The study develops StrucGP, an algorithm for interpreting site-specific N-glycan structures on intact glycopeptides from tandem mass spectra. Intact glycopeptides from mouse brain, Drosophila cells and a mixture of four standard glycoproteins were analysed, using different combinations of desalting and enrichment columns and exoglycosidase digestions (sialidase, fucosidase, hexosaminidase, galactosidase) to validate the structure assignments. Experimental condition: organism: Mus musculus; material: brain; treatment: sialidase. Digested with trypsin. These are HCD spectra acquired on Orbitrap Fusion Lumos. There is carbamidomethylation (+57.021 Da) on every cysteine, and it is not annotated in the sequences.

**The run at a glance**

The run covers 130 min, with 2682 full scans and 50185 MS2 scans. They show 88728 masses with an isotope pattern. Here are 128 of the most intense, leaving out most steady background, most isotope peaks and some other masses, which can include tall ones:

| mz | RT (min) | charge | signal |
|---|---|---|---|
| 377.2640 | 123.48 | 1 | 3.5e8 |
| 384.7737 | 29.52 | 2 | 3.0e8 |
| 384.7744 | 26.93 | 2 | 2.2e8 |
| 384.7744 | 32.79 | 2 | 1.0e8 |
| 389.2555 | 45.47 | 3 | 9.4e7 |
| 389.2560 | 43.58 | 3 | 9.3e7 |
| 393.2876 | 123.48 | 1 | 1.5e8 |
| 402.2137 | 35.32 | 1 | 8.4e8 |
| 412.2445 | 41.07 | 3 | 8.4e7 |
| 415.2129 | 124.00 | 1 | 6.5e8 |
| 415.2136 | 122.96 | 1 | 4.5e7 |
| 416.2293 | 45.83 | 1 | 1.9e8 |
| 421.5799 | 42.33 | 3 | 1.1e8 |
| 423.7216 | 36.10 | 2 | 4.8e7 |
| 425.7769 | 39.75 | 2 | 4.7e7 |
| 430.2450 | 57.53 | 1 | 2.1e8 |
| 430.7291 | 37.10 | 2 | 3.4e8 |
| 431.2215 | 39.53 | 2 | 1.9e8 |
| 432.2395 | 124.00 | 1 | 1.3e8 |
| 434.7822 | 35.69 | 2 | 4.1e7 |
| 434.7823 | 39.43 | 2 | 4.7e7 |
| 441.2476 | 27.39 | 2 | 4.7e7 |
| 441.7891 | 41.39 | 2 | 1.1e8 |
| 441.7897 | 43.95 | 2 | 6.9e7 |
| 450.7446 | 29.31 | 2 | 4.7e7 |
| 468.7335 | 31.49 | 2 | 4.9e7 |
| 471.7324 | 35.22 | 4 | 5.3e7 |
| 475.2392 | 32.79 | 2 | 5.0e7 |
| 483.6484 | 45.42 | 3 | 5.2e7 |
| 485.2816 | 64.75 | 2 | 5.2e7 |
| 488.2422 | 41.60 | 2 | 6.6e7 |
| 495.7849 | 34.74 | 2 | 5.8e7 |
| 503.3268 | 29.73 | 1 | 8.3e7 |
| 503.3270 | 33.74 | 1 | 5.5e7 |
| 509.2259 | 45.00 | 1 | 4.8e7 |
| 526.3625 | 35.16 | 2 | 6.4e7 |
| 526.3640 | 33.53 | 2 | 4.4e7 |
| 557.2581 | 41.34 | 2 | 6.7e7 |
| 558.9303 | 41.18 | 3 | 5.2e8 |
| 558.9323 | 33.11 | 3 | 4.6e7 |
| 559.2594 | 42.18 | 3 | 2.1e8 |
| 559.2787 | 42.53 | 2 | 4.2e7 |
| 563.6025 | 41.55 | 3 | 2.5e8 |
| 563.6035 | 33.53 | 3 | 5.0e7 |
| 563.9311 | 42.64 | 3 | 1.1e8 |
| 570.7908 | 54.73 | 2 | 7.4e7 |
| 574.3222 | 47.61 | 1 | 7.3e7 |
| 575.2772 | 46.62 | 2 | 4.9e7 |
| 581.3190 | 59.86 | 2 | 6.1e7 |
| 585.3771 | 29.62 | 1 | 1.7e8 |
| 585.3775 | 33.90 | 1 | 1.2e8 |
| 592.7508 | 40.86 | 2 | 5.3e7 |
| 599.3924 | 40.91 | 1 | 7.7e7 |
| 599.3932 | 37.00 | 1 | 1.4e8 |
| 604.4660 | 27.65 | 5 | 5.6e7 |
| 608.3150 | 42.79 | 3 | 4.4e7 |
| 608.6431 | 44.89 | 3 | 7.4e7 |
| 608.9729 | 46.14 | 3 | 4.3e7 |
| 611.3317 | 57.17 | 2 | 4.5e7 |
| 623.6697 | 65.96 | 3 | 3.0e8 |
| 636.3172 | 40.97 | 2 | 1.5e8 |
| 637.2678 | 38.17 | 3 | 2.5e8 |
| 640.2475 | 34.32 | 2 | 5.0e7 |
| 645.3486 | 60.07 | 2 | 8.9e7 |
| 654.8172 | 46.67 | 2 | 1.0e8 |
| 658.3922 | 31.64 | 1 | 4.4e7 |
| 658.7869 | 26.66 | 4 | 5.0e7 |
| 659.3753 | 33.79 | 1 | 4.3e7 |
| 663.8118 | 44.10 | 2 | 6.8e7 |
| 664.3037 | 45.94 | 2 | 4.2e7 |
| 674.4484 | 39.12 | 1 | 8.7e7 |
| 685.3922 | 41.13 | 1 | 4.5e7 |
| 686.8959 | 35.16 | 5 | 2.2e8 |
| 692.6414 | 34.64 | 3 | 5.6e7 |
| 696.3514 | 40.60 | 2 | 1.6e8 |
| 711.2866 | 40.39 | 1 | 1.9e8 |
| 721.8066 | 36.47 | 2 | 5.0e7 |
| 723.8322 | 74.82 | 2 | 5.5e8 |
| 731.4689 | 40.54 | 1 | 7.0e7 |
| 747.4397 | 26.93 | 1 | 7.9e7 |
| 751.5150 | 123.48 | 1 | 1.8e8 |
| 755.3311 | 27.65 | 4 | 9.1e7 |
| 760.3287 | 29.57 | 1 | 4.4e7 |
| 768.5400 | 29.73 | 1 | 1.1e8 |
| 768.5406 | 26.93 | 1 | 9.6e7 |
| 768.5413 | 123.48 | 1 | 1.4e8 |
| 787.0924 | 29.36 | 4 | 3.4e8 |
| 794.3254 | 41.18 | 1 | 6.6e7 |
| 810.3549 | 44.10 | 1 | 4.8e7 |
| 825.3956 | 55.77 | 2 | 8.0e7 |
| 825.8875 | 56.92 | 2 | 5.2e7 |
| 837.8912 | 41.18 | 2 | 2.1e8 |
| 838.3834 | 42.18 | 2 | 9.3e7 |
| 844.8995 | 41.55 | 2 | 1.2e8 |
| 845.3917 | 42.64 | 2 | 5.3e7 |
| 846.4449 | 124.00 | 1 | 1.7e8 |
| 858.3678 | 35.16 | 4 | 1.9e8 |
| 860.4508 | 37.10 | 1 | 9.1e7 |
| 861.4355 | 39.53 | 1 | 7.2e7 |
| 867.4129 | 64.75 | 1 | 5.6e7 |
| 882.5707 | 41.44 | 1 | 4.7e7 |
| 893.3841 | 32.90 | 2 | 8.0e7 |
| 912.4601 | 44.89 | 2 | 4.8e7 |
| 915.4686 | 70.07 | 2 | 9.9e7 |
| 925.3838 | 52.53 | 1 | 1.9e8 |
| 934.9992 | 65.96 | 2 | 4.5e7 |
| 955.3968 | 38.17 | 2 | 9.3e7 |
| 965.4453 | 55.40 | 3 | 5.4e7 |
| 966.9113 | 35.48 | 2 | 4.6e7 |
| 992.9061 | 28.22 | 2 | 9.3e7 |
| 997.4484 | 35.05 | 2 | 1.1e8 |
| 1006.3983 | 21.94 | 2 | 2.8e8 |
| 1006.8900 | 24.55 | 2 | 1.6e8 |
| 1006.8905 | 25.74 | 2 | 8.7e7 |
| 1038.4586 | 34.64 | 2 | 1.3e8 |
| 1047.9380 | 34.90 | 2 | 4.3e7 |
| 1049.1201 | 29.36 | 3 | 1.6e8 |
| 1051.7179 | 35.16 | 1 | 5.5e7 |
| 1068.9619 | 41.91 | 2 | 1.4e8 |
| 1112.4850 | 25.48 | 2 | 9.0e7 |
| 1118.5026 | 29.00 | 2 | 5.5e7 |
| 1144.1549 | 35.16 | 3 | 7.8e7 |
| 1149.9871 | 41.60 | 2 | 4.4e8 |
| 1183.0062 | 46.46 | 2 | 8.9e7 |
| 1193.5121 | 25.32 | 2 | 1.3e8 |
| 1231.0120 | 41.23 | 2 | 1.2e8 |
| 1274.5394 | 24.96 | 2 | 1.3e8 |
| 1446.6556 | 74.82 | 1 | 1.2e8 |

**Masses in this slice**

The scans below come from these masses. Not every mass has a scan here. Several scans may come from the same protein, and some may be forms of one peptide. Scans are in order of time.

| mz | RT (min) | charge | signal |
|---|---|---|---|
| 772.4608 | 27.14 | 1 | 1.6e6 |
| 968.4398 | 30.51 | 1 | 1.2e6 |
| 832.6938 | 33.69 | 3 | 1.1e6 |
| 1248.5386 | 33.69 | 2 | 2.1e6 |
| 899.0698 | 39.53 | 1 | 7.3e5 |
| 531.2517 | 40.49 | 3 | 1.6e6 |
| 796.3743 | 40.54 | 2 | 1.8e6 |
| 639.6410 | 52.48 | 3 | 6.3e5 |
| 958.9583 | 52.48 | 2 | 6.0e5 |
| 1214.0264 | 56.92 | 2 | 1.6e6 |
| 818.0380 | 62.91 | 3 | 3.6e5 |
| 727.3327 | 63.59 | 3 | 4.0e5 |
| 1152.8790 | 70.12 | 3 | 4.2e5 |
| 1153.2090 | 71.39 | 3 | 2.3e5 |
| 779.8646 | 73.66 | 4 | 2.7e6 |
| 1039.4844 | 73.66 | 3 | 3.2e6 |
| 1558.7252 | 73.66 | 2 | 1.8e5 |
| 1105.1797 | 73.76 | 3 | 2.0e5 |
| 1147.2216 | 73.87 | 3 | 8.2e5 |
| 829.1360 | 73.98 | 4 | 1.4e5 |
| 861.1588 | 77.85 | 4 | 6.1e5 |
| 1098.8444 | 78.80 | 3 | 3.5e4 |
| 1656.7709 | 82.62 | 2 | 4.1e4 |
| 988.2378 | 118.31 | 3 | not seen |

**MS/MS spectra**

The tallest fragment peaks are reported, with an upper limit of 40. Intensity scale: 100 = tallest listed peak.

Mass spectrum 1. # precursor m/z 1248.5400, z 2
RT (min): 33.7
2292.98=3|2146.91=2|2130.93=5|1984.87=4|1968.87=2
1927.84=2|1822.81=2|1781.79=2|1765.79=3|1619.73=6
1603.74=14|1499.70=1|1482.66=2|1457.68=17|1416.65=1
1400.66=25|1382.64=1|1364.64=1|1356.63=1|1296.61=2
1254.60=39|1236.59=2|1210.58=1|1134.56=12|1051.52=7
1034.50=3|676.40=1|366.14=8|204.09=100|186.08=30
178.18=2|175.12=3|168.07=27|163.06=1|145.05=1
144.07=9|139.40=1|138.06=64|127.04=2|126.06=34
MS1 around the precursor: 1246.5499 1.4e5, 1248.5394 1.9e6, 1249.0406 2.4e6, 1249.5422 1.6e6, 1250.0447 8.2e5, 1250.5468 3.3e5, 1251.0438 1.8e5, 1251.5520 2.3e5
Best candidate: TCNSSLTLR with an N-glycan of about 1445 Da, composition not settled, probable, 90%
Source protein: Metabotropic glutamate receptor 5 (Grm5, Q3UVX5)
Peak labels:
mz,ion
175.12,y1
676.40,y6
138.06,ox HexNAc fragment
144.07,ox HexNAc fragment
168.07,ox HexNAc-2H2O
186.08,ox HexNAc-H2O
204.09,ox HexNAc
366.14,ox HexHexNAc
1051.52,Y0
1254.60,Y1
1400.66,Y1+Fuc
1457.68,Y2
1603.74,Y2+Fuc
1619.73,Y3
1781.79,Y4

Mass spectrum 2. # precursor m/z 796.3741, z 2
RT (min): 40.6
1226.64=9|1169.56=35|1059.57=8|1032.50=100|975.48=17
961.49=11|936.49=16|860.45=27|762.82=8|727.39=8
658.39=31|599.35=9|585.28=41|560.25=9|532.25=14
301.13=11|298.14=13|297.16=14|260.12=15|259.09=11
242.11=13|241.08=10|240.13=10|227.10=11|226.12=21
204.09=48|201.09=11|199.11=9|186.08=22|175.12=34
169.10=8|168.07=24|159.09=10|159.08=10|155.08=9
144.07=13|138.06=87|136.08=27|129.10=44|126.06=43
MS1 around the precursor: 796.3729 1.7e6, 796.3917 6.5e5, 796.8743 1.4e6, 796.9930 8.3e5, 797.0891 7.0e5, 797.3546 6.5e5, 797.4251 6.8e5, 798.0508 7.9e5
Best candidate: TGTYHGDSDLQLER, confident, 99%
Source protein: Tubulin beta-4B chain (Tubb4b, P68372) (or a close relative)
Peak labels:
mz,ion
175.12,y1
658.39,y5
860.45,y7
975.48,y8
1032.50,y9
1169.56,y10
585.28,y10 2+
159.08,b2
260.12,b3
560.25,b5
242.11,b3-H2O
532.25,a5
301.13,int YH
136.08,immonium Y

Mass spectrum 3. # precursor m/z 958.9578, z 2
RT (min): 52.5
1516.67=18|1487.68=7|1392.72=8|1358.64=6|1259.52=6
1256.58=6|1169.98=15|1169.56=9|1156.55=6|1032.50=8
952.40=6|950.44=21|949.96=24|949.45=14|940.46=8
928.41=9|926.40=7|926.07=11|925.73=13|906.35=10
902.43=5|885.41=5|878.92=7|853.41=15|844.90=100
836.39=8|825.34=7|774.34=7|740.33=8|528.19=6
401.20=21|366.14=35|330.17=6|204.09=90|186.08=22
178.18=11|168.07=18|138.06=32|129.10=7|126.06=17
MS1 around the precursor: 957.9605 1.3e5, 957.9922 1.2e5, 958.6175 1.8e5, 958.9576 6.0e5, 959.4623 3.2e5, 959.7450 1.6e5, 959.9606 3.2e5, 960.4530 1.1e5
Relative to scan 2, the neutral mass is about 325.17 Da heavier. Recurring here: that scan's y9 and y10. Moved by the same mass: that scan's b5 to 885.41 (b8 here).
Best candidate: IDPTGTYHGDSDLQLER, probable, 85%
Source protein: Tubulin beta-4B chain (Tubb4b, P68372) (or a close relative)
Peak labels:
mz,ion
1032.50,y9
1169.56,y10
844.90,y15 2+
885.41,b8
1259.52,b12
836.39,y15-NH3 2+
949.96,prec-H2O 2+
950.44,prec-NH3 2+

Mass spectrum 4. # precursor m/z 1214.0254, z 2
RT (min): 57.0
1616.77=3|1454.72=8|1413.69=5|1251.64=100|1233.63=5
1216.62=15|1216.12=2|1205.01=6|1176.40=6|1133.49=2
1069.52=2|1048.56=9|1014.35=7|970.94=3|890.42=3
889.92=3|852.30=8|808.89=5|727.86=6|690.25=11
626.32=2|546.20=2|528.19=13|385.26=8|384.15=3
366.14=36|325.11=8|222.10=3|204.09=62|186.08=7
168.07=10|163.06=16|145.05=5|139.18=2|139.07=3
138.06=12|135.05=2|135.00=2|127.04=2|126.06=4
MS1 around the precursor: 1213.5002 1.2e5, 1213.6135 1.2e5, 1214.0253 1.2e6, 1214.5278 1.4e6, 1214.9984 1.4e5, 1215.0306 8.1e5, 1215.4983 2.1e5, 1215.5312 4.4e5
Best candidate: no confident match

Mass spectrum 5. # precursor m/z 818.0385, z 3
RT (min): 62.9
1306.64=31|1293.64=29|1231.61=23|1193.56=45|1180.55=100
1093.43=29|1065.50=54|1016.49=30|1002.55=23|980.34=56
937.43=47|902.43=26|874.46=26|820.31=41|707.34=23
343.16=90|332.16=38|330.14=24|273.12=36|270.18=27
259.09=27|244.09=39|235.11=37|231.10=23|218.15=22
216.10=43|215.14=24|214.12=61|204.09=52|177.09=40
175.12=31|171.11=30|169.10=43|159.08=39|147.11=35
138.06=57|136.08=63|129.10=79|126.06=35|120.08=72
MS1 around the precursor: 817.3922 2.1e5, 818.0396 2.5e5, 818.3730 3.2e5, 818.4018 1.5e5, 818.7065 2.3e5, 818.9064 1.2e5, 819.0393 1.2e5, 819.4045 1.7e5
Best candidate: KEAESCDCLQGFQLTHSLGGGTG, probable, 90%
Source protein: Tubulin beta-4B chain (Tubb4b, P68372) (or a close relative)
Peak labels:
mz,ion
177.09,y2
343.16,y8 2+
1231.61,y13
820.31,b7
980.34,b8
1093.43,b9
159.08,y2-H2O
216.10,y3-H2O
273.12,y4-H2O
330.14,y5-H2O
120.08,immonium F

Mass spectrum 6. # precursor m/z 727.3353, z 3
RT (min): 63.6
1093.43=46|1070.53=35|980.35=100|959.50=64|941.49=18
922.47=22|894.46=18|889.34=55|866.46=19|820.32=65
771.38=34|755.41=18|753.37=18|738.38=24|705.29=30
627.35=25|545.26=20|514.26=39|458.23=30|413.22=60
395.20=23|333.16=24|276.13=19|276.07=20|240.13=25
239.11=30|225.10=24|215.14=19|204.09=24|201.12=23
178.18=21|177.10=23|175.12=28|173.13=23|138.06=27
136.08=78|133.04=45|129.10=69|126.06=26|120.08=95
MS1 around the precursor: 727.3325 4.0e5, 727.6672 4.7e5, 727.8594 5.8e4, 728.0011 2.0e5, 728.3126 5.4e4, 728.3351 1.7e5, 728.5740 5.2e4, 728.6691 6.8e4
Compared with scan 5, the neutral mass is about 272.11 Da lighter. Recurring here: that scan's b7, b8 and b9. Moved by the same mass: that scan's y13 to 959.50 (y9 here).
Best candidate: KEAESCDCLQGFQLTHSLG, confident, 99%
Source protein: Tubulin beta-4B chain (Tubb4b, P68372) (or a close relative)
Peak labels:
mz,ion
413.22,y4
514.26,y5
627.35,y6
755.41,y7
959.50,y9
458.23,b4
545.26,b5
705.29,b6
820.32,b7
980.35,b8
1093.43,b9
395.20,y4-H2O
738.38,y7-NH3
941.49,y9-H2O
1070.53,y10-NH3
240.13,b2-H2O
173.13,int SL-CO
201.12,int SL
215.14,int LT
225.10,int HS
239.11,int TH
276.07,int CD
276.13,int FQ
333.16,int QGF
120.08,immonium F
133.04,immonium C(cam)

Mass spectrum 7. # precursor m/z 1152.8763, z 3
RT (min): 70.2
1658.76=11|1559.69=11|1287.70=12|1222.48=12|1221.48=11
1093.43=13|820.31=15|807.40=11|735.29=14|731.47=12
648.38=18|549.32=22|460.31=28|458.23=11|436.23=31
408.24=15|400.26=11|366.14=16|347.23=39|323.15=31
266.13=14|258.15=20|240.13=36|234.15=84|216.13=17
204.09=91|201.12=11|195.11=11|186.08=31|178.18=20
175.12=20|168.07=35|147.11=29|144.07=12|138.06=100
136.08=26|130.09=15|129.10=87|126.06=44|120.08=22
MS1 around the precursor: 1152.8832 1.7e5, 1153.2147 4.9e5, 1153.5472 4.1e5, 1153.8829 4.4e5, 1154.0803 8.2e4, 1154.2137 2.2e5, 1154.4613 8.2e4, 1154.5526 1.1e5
Best candidate: KEAESCDCLQ(+0.98)GFQLTHSLGGGTGSGM(+15.99)GTLLISK, unlikely, 30%; KEAESCDCLQ(+0.98)GFQLTHSLGGGTGSGM(+15.99)GTLLLSK, unlikely, 30%; KEAESCDCLQGFQ(+0.98)LTHSLGGGTGSGM(+15.99)GTLLISK, unlikely, 15%; KEAESCDCLQGFQLTHSLGGGTGSGM(+15.99)GTLLISK picked at isotope +1, unlikely, 10%
Source protein: Tubulin beta-4B chain (Tubb4b, P68372) (or a close relative)
Peak labels for the first candidate:
mz,ion
147.11,y1
234.15,y2
347.23,y3
460.31,y4
731.47,y7
258.15,b2
458.23,b4
820.31,b7
1093.43,b9
1222.48,b10
129.10,y1-H2O
130.09,y1-NH3
216.13,y2-H2O
1287.70,y15-CH4SO
240.13,b2-H2O
120.08,immonium F

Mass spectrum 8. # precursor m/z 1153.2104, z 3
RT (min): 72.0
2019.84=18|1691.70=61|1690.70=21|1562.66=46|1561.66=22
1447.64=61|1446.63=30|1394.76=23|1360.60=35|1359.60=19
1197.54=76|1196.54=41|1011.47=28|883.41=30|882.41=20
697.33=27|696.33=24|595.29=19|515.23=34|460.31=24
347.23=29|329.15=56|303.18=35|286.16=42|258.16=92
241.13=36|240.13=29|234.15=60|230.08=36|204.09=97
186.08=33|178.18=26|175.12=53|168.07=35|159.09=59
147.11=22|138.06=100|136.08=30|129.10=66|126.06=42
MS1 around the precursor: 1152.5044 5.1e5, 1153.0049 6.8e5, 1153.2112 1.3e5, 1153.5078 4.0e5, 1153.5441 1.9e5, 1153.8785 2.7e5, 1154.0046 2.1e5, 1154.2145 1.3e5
Best candidate: KEAESCDCLQ(+0.98)GFQLTHSLGGGTGSGM(+15.99)GTLLISK picked at isotope +1, unlikely, 25%; KEAESCDCLQGFQ(+0.98)LTHSLGGGTGSGM(+15.99)GTLLISK picked at isotope +1, unlikely, 20%; KEAESCDCLQ(+0.98)GFQ(+0.98)LTHSLGGGTGSGM(+15.99)GTLLISK, unlikely, 5%; KEAESCDCLQ(+0.98)GFQ(+0.98)LTHSLGGGTGSGM(+15.99)GTLLLSK, unlikely, 5%
Source protein: Tubulin beta-4B chain (Tubb4b, P68372) (or a close relative), if the peptide is right
Peak labels for the first candidate:
mz,ion
147.11,y1
234.15,y2
347.23,y3
460.31,y4
129.10,y1-H2O
240.13,b2-H2O

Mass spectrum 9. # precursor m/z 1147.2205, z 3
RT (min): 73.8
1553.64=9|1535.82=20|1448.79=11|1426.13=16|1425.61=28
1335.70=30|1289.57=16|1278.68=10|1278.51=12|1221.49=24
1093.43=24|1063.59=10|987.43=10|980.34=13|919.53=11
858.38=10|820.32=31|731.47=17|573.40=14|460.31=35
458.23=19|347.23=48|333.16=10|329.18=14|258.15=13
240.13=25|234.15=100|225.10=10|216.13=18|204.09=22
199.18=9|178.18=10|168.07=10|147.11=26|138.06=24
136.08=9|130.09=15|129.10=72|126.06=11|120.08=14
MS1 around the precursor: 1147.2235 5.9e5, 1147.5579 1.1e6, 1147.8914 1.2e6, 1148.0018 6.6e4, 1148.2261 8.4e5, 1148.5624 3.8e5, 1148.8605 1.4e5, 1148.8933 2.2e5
Against scan 5, this peptide measures about 987.55 Da heavier. Recurring here: scan 5's b7, b8 and b9.
Best candidate: KEAESCDCLQGFQLTHSLGGGTGSGMGTLLISK, likely, 80%; KEAESCDCLQGFQLTHSLGGGTGSGMGTLLLSK, unlikely, 15%
Leucine and isoleucine cannot be told apart here.
Source protein: Tubulin beta-4B chain (Tubb4b, P68372) (or a close relative)
Peak labels for the first candidate:
mz,ion
147.11,y1
234.15,y2
347.23,y3
460.31,y4
573.40,y5
731.47,y7
919.53,y9
1063.59,y11
1278.68,y14
1335.70,y15
1448.79,y16
1535.82,y17
258.15,b2
329.18,b3
458.23,b4
820.32,b7
980.34,b8
1093.43,b9
1221.49,b10
1278.51,b11
1553.64,b13
1289.57,b25 2+
129.10,y1-H2O
130.09,y1-NH3
216.13,y2-H2O
240.13,b2-H2O
987.43,b17-H2O 2+
1425.61,b28-NH3 2+
225.10,int HS
333.16,int QGF
120.08,immonium F

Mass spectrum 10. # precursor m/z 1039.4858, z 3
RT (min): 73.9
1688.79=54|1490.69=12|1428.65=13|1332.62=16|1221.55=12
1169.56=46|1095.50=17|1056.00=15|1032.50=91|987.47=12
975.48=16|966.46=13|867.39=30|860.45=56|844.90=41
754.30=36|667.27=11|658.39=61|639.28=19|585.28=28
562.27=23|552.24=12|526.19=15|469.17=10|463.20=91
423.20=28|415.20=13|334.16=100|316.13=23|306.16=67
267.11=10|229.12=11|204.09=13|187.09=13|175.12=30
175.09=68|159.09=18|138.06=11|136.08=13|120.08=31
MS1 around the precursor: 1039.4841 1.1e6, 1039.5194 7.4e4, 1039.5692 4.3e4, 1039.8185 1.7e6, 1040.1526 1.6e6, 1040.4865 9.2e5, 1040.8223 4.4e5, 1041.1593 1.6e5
Relative to scan 3, the neutral mass is about 1199.53 Da heavier. Recurring here: scan 3's y9, y10 and y15 2+.
Best candidate: FWEVISDEHGIDPTGTYHGDSDLQLER, confident, 99%
Source protein: Tubulin beta-4B chain (Tubb4b, P68372) (or a close relative)
Peak labels:
mz,ion
175.12,y1
658.39,y5
860.45,y7
975.48,y8
1032.50,y9
1169.56,y10
585.28,y10 2+
1332.62,y11
1490.69,y13
1688.79,y15
844.90,y15 2+
987.47,y18 2+
1056.00,y19 2+
1221.55,y22 2+
334.16,b2
463.20,b3
562.27,b4
1428.65,b12
306.16,a2
229.12,int EV
267.11,int EH
316.13,int WE
415.20,int WEV
423.20,int HGID
469.17,int SDEH
120.08,immonium F
136.08,immonium Y
159.09,immonium W

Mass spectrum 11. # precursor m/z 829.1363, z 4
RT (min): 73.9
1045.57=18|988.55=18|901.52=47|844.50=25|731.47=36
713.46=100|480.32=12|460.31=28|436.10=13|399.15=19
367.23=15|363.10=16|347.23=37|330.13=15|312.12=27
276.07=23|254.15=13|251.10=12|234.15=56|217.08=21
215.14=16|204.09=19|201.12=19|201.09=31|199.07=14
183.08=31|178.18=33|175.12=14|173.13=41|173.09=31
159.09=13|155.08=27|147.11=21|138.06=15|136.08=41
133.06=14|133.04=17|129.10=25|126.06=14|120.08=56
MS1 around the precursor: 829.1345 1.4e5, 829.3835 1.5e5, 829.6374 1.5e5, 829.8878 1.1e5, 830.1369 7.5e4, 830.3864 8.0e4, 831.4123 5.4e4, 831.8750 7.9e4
Best candidate: EAESCDCLQ(+0.98)GFQLTHSLGGGTGSGMGTLLISK picked at isotope +1, unlikely, 20%; EAESCDCLQGFQ(+0.98)LTHSLGGGTGSGMGTLLISK picked at isotope +1, unlikely, 15%; EAESCDCLQ(+0.98)GFQ(+0.98)LTHSLGGGTGSGMGTLLISK, unlikely, 10%; EAESCDCLQ(+0.98)GFQ(+0.98)LTHSLGGGTGSGMGTLLLSK, unlikely, 10%
Source protein: Tubulin beta-4B chain (Tubb4b, P68372) (or a close relative), if the peptide is right
Peak labels for the first candidate:
mz,ion
147.11,y1
234.15,y2
347.23,y3
460.31,y4
731.47,y7
201.09,b2
330.13,b3
129.10,y1-H2O
713.46,y7-H2O
844.50,y8-H2O
901.52,y9-H2O
988.55,y10-H2O
1045.57,y11-H2O
183.08,b2-H2O
312.12,b3-H2O
399.15,b4-H2O
173.09,a2
173.13,int SL-CO
199.07,int ES-H2O
201.12,int SL
215.14,int LT
217.08,int ES
276.07,int CD
363.10,int SCD
436.10,int CDC
120.08,immonium F
133.04,immonium C(cam)

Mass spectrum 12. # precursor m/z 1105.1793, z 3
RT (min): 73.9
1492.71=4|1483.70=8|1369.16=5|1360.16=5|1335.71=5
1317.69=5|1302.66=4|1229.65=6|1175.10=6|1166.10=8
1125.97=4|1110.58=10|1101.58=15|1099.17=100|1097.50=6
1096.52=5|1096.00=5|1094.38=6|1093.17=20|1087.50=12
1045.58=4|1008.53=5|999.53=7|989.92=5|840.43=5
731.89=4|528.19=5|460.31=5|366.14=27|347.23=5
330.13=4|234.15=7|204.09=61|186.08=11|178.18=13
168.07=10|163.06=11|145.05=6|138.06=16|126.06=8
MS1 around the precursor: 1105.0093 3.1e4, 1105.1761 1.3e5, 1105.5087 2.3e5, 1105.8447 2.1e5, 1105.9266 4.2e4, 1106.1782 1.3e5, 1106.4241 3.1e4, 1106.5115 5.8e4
Best candidate: EAESCDCLQ(+0.98)GFQ(+0.98)LTHSLGGGTGSGMGTLLISK, possible, 45%; EAESCDCLQ(+0.98)GFQ(+0.98)LTHSLGGGTGSGMGTLLLSK, possible, 45%
Leucine and isoleucine cannot be told apart here.
Source protein: Tubulin beta-4B chain (Tubb4b, P68372) (or a close relative)
Peak labels for the first candidate:
mz,ion
234.15,y2
347.23,y3
460.31,y4
1335.71,y15
1008.53,y21 2+
1110.58,y23 2+
1175.10,y24 2+
1369.16,y27 2+
1492.71,y29 2+
330.13,b3
1094.38,b9
989.92,b17 2+
1125.97,b21 2+
1045.58,y11-H2O
1317.69,y15-H2O
999.53,y21-H2O 2+
1101.58,y23-H2O 2+
1166.10,y24-H2O 2+
1302.66,y26-H2O 2+
1360.16,y27-H2O 2+
1483.70,y29-H2O 2+
1099.17,prec-H2O 3+

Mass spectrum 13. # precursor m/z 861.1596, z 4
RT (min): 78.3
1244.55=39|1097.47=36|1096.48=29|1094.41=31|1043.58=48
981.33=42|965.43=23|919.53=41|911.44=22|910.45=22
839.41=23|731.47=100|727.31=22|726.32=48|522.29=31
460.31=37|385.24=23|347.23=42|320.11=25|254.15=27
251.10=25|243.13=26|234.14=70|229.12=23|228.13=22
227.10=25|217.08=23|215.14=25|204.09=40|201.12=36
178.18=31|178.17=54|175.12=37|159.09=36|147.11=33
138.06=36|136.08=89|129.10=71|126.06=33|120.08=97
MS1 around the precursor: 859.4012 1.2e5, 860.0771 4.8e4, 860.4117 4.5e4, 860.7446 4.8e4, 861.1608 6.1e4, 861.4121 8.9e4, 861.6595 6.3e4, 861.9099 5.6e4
Best candidate: unknown

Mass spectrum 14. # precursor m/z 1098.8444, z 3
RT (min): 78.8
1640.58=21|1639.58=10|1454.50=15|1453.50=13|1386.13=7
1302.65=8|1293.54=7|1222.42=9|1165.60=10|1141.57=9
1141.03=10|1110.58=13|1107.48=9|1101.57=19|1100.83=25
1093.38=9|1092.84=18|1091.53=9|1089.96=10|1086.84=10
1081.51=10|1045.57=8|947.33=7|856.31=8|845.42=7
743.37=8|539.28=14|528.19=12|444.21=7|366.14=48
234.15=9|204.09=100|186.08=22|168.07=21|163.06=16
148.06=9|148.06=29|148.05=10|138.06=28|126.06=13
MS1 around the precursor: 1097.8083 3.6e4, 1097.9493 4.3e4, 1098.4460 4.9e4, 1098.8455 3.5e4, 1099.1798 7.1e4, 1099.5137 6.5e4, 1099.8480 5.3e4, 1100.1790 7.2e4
Best candidate: EAESCDCLQGFQ(-17.03)LTHSLGGGTGSGMGTLLISK, unlikely, 15%; EAESCDCLQGFQ(-17.03)LTHSLGGGTGSGMGTLLLSK, unlikely, 15%
Leucine and isoleucine cannot be told apart here.
Source protein: Tubulin beta-4B chain (Tubb4b, P68372) (or a close relative), if the peptide is right
Peak labels for the first candidate:
mz,ion
234.15,y2
1101.57,y23 2+
1165.60,y24 2+
1093.38,b9
1045.57,y11-H2O
947.33,b8-H2O
1107.48,b21-H2O 2+
1092.84,prec-H2O 3+

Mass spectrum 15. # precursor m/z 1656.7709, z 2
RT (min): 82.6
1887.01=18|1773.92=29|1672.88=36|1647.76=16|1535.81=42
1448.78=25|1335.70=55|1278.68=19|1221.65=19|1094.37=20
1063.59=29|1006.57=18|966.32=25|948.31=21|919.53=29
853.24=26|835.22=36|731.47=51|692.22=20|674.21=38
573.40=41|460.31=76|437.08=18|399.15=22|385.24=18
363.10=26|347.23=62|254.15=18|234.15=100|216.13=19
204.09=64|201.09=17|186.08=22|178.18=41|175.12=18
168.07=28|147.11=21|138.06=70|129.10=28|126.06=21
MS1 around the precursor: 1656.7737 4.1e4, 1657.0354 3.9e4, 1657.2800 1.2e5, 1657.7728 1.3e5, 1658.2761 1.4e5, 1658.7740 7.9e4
Best candidate: EAESCDCLQ(+0.98)GFQLTHSLGGGTGSGMGTLLISK, unlikely, 20%; EAESCDCLQ(+0.98)GFQLTHSLGGGTGSGMGTLLLSK, unlikely, 20%
Leucine and isoleucine cannot be told apart here.
Source protein: Tubulin beta-4B chain (Tubb4b, P68372) (or a close relative), if the peptide is right
Peak labels for the first candidate:
mz,ion
147.11,y1
234.15,y2
347.23,y3
460.31,y4
573.40,y5
731.47,y7
919.53,y9
1006.57,y10
1063.59,y11
1221.65,y13
1278.68,y14
1335.70,y15
1448.78,y16
1535.81,y17
1672.88,y18
1773.92,y19
1887.01,y20
201.09,b2
692.22,b6
1094.37,b9
129.10,y1-H2O
216.13,y2-H2O
399.15,b4-H2O
674.21,b6-H2O
1647.76,prec-H2O 2+
363.10,int SCD
385.24,int GTLL

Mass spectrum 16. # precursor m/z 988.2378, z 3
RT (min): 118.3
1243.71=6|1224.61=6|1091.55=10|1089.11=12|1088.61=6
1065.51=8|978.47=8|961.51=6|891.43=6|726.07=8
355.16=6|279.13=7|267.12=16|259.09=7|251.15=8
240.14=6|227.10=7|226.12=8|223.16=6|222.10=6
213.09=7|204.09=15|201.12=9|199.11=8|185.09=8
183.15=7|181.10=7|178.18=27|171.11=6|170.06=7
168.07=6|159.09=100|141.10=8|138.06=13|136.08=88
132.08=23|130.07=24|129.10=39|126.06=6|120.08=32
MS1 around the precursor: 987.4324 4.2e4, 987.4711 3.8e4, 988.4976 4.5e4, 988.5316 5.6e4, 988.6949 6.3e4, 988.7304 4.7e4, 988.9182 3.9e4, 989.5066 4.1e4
Best candidate: unidentified

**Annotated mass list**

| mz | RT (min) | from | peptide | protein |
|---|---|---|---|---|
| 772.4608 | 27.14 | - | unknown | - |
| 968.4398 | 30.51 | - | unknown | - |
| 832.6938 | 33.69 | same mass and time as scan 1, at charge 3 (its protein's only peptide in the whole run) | TCNSSLTLR plus an N-glycan near 1445 Da; its composition is open | Grm5 (rests on one peptide) |
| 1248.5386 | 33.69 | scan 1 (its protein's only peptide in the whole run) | TCNSSLTLR plus an N-glycan near 1445 Da; its composition is open | Grm5 (rests on one peptide) |
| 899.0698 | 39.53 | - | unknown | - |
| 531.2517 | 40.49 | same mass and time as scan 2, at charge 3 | TGTYHGDSDLQLER | Tubb4b (or a close relative) |
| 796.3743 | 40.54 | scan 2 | TGTYHGDSDLQLER | Tubb4b (or a close relative) |
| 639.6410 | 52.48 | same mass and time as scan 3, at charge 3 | IDPTGTYHGDSDLQLER | Tubb4b (or a close relative) |
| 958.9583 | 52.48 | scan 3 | IDPTGTYHGDSDLQLER | Tubb4b (or a close relative) |
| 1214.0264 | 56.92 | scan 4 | unknown | - |
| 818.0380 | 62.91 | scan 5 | KEAESCDCLQGFQLTHSLGGGTG | Tubb4b (or a close relative) |
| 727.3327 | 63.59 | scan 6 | KEAESCDCLQGFQLTHSLG | Tubb4b (or a close relative) |
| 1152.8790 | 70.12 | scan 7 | KEAESCDCLQ(+0.98)GFQLTHSLGGGTGSGM(+15.99)GTLLISK (modification uncertain) | Tubb4b (or a close relative) |
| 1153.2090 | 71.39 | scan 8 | KEAESCDCLQ(+0.98)GFQLTHSLGGGTGSGM(+15.99)GTLLISK picked at isotope +1 (only a guess) | Tubb4b (or a close relative), if the peptide is right |
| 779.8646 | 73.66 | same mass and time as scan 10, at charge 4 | FWEVISDEHGIDPTGTYHGDSDLQLER | Tubb4b (or a close relative) |
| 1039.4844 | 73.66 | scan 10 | FWEVISDEHGIDPTGTYHGDSDLQLER | Tubb4b (or a close relative) |
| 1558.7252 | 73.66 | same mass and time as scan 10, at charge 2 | FWEVISDEHGIDPTGTYHGDSDLQLER | Tubb4b (or a close relative) |
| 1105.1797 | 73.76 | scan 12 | EAESCDCLQ(+0.98)GFQ(+0.98)LTHSLGGGTGSGMGTLLISK (I or L uncertain) | Tubb4b (or a close relative) |
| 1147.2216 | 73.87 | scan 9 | KEAESCDCLQGFQLTHSLGGGTGSGMGTLLISK (I or L uncertain) | Tubb4b (or a close relative) |
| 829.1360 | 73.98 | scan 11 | EAESCDCLQ(+0.98)GFQLTHSLGGGTGSGMGTLLISK picked at isotope +1 (only a guess) | Tubb4b (or a close relative), if the peptide is right |
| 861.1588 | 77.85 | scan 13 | unknown | - |
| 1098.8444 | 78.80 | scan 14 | EAESCDCLQGFQ(-17.03)LTHSLGGGTGSGMGTLLISK (only a guess) | Tubb4b (or a close relative), if the peptide is right |
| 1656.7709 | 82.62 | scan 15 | EAESCDCLQ(+0.98)GFQLTHSLGGGTGSGMGTLLISK (only a guess) | Tubb4b (or a close relative), if the peptide is right |
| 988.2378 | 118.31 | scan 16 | unknown | - |

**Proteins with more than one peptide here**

- Scans 2, 3, 5, 6, 7, 9, 10 and 12: 7 peptides of Tubulin beta-4B chain (Tubb4b, P68372). These scans cover residues 20-46 and 122-154 of its 445 residues. Each could also come from a close relative. Scans 8, 11, 14 and 15 may belong here too.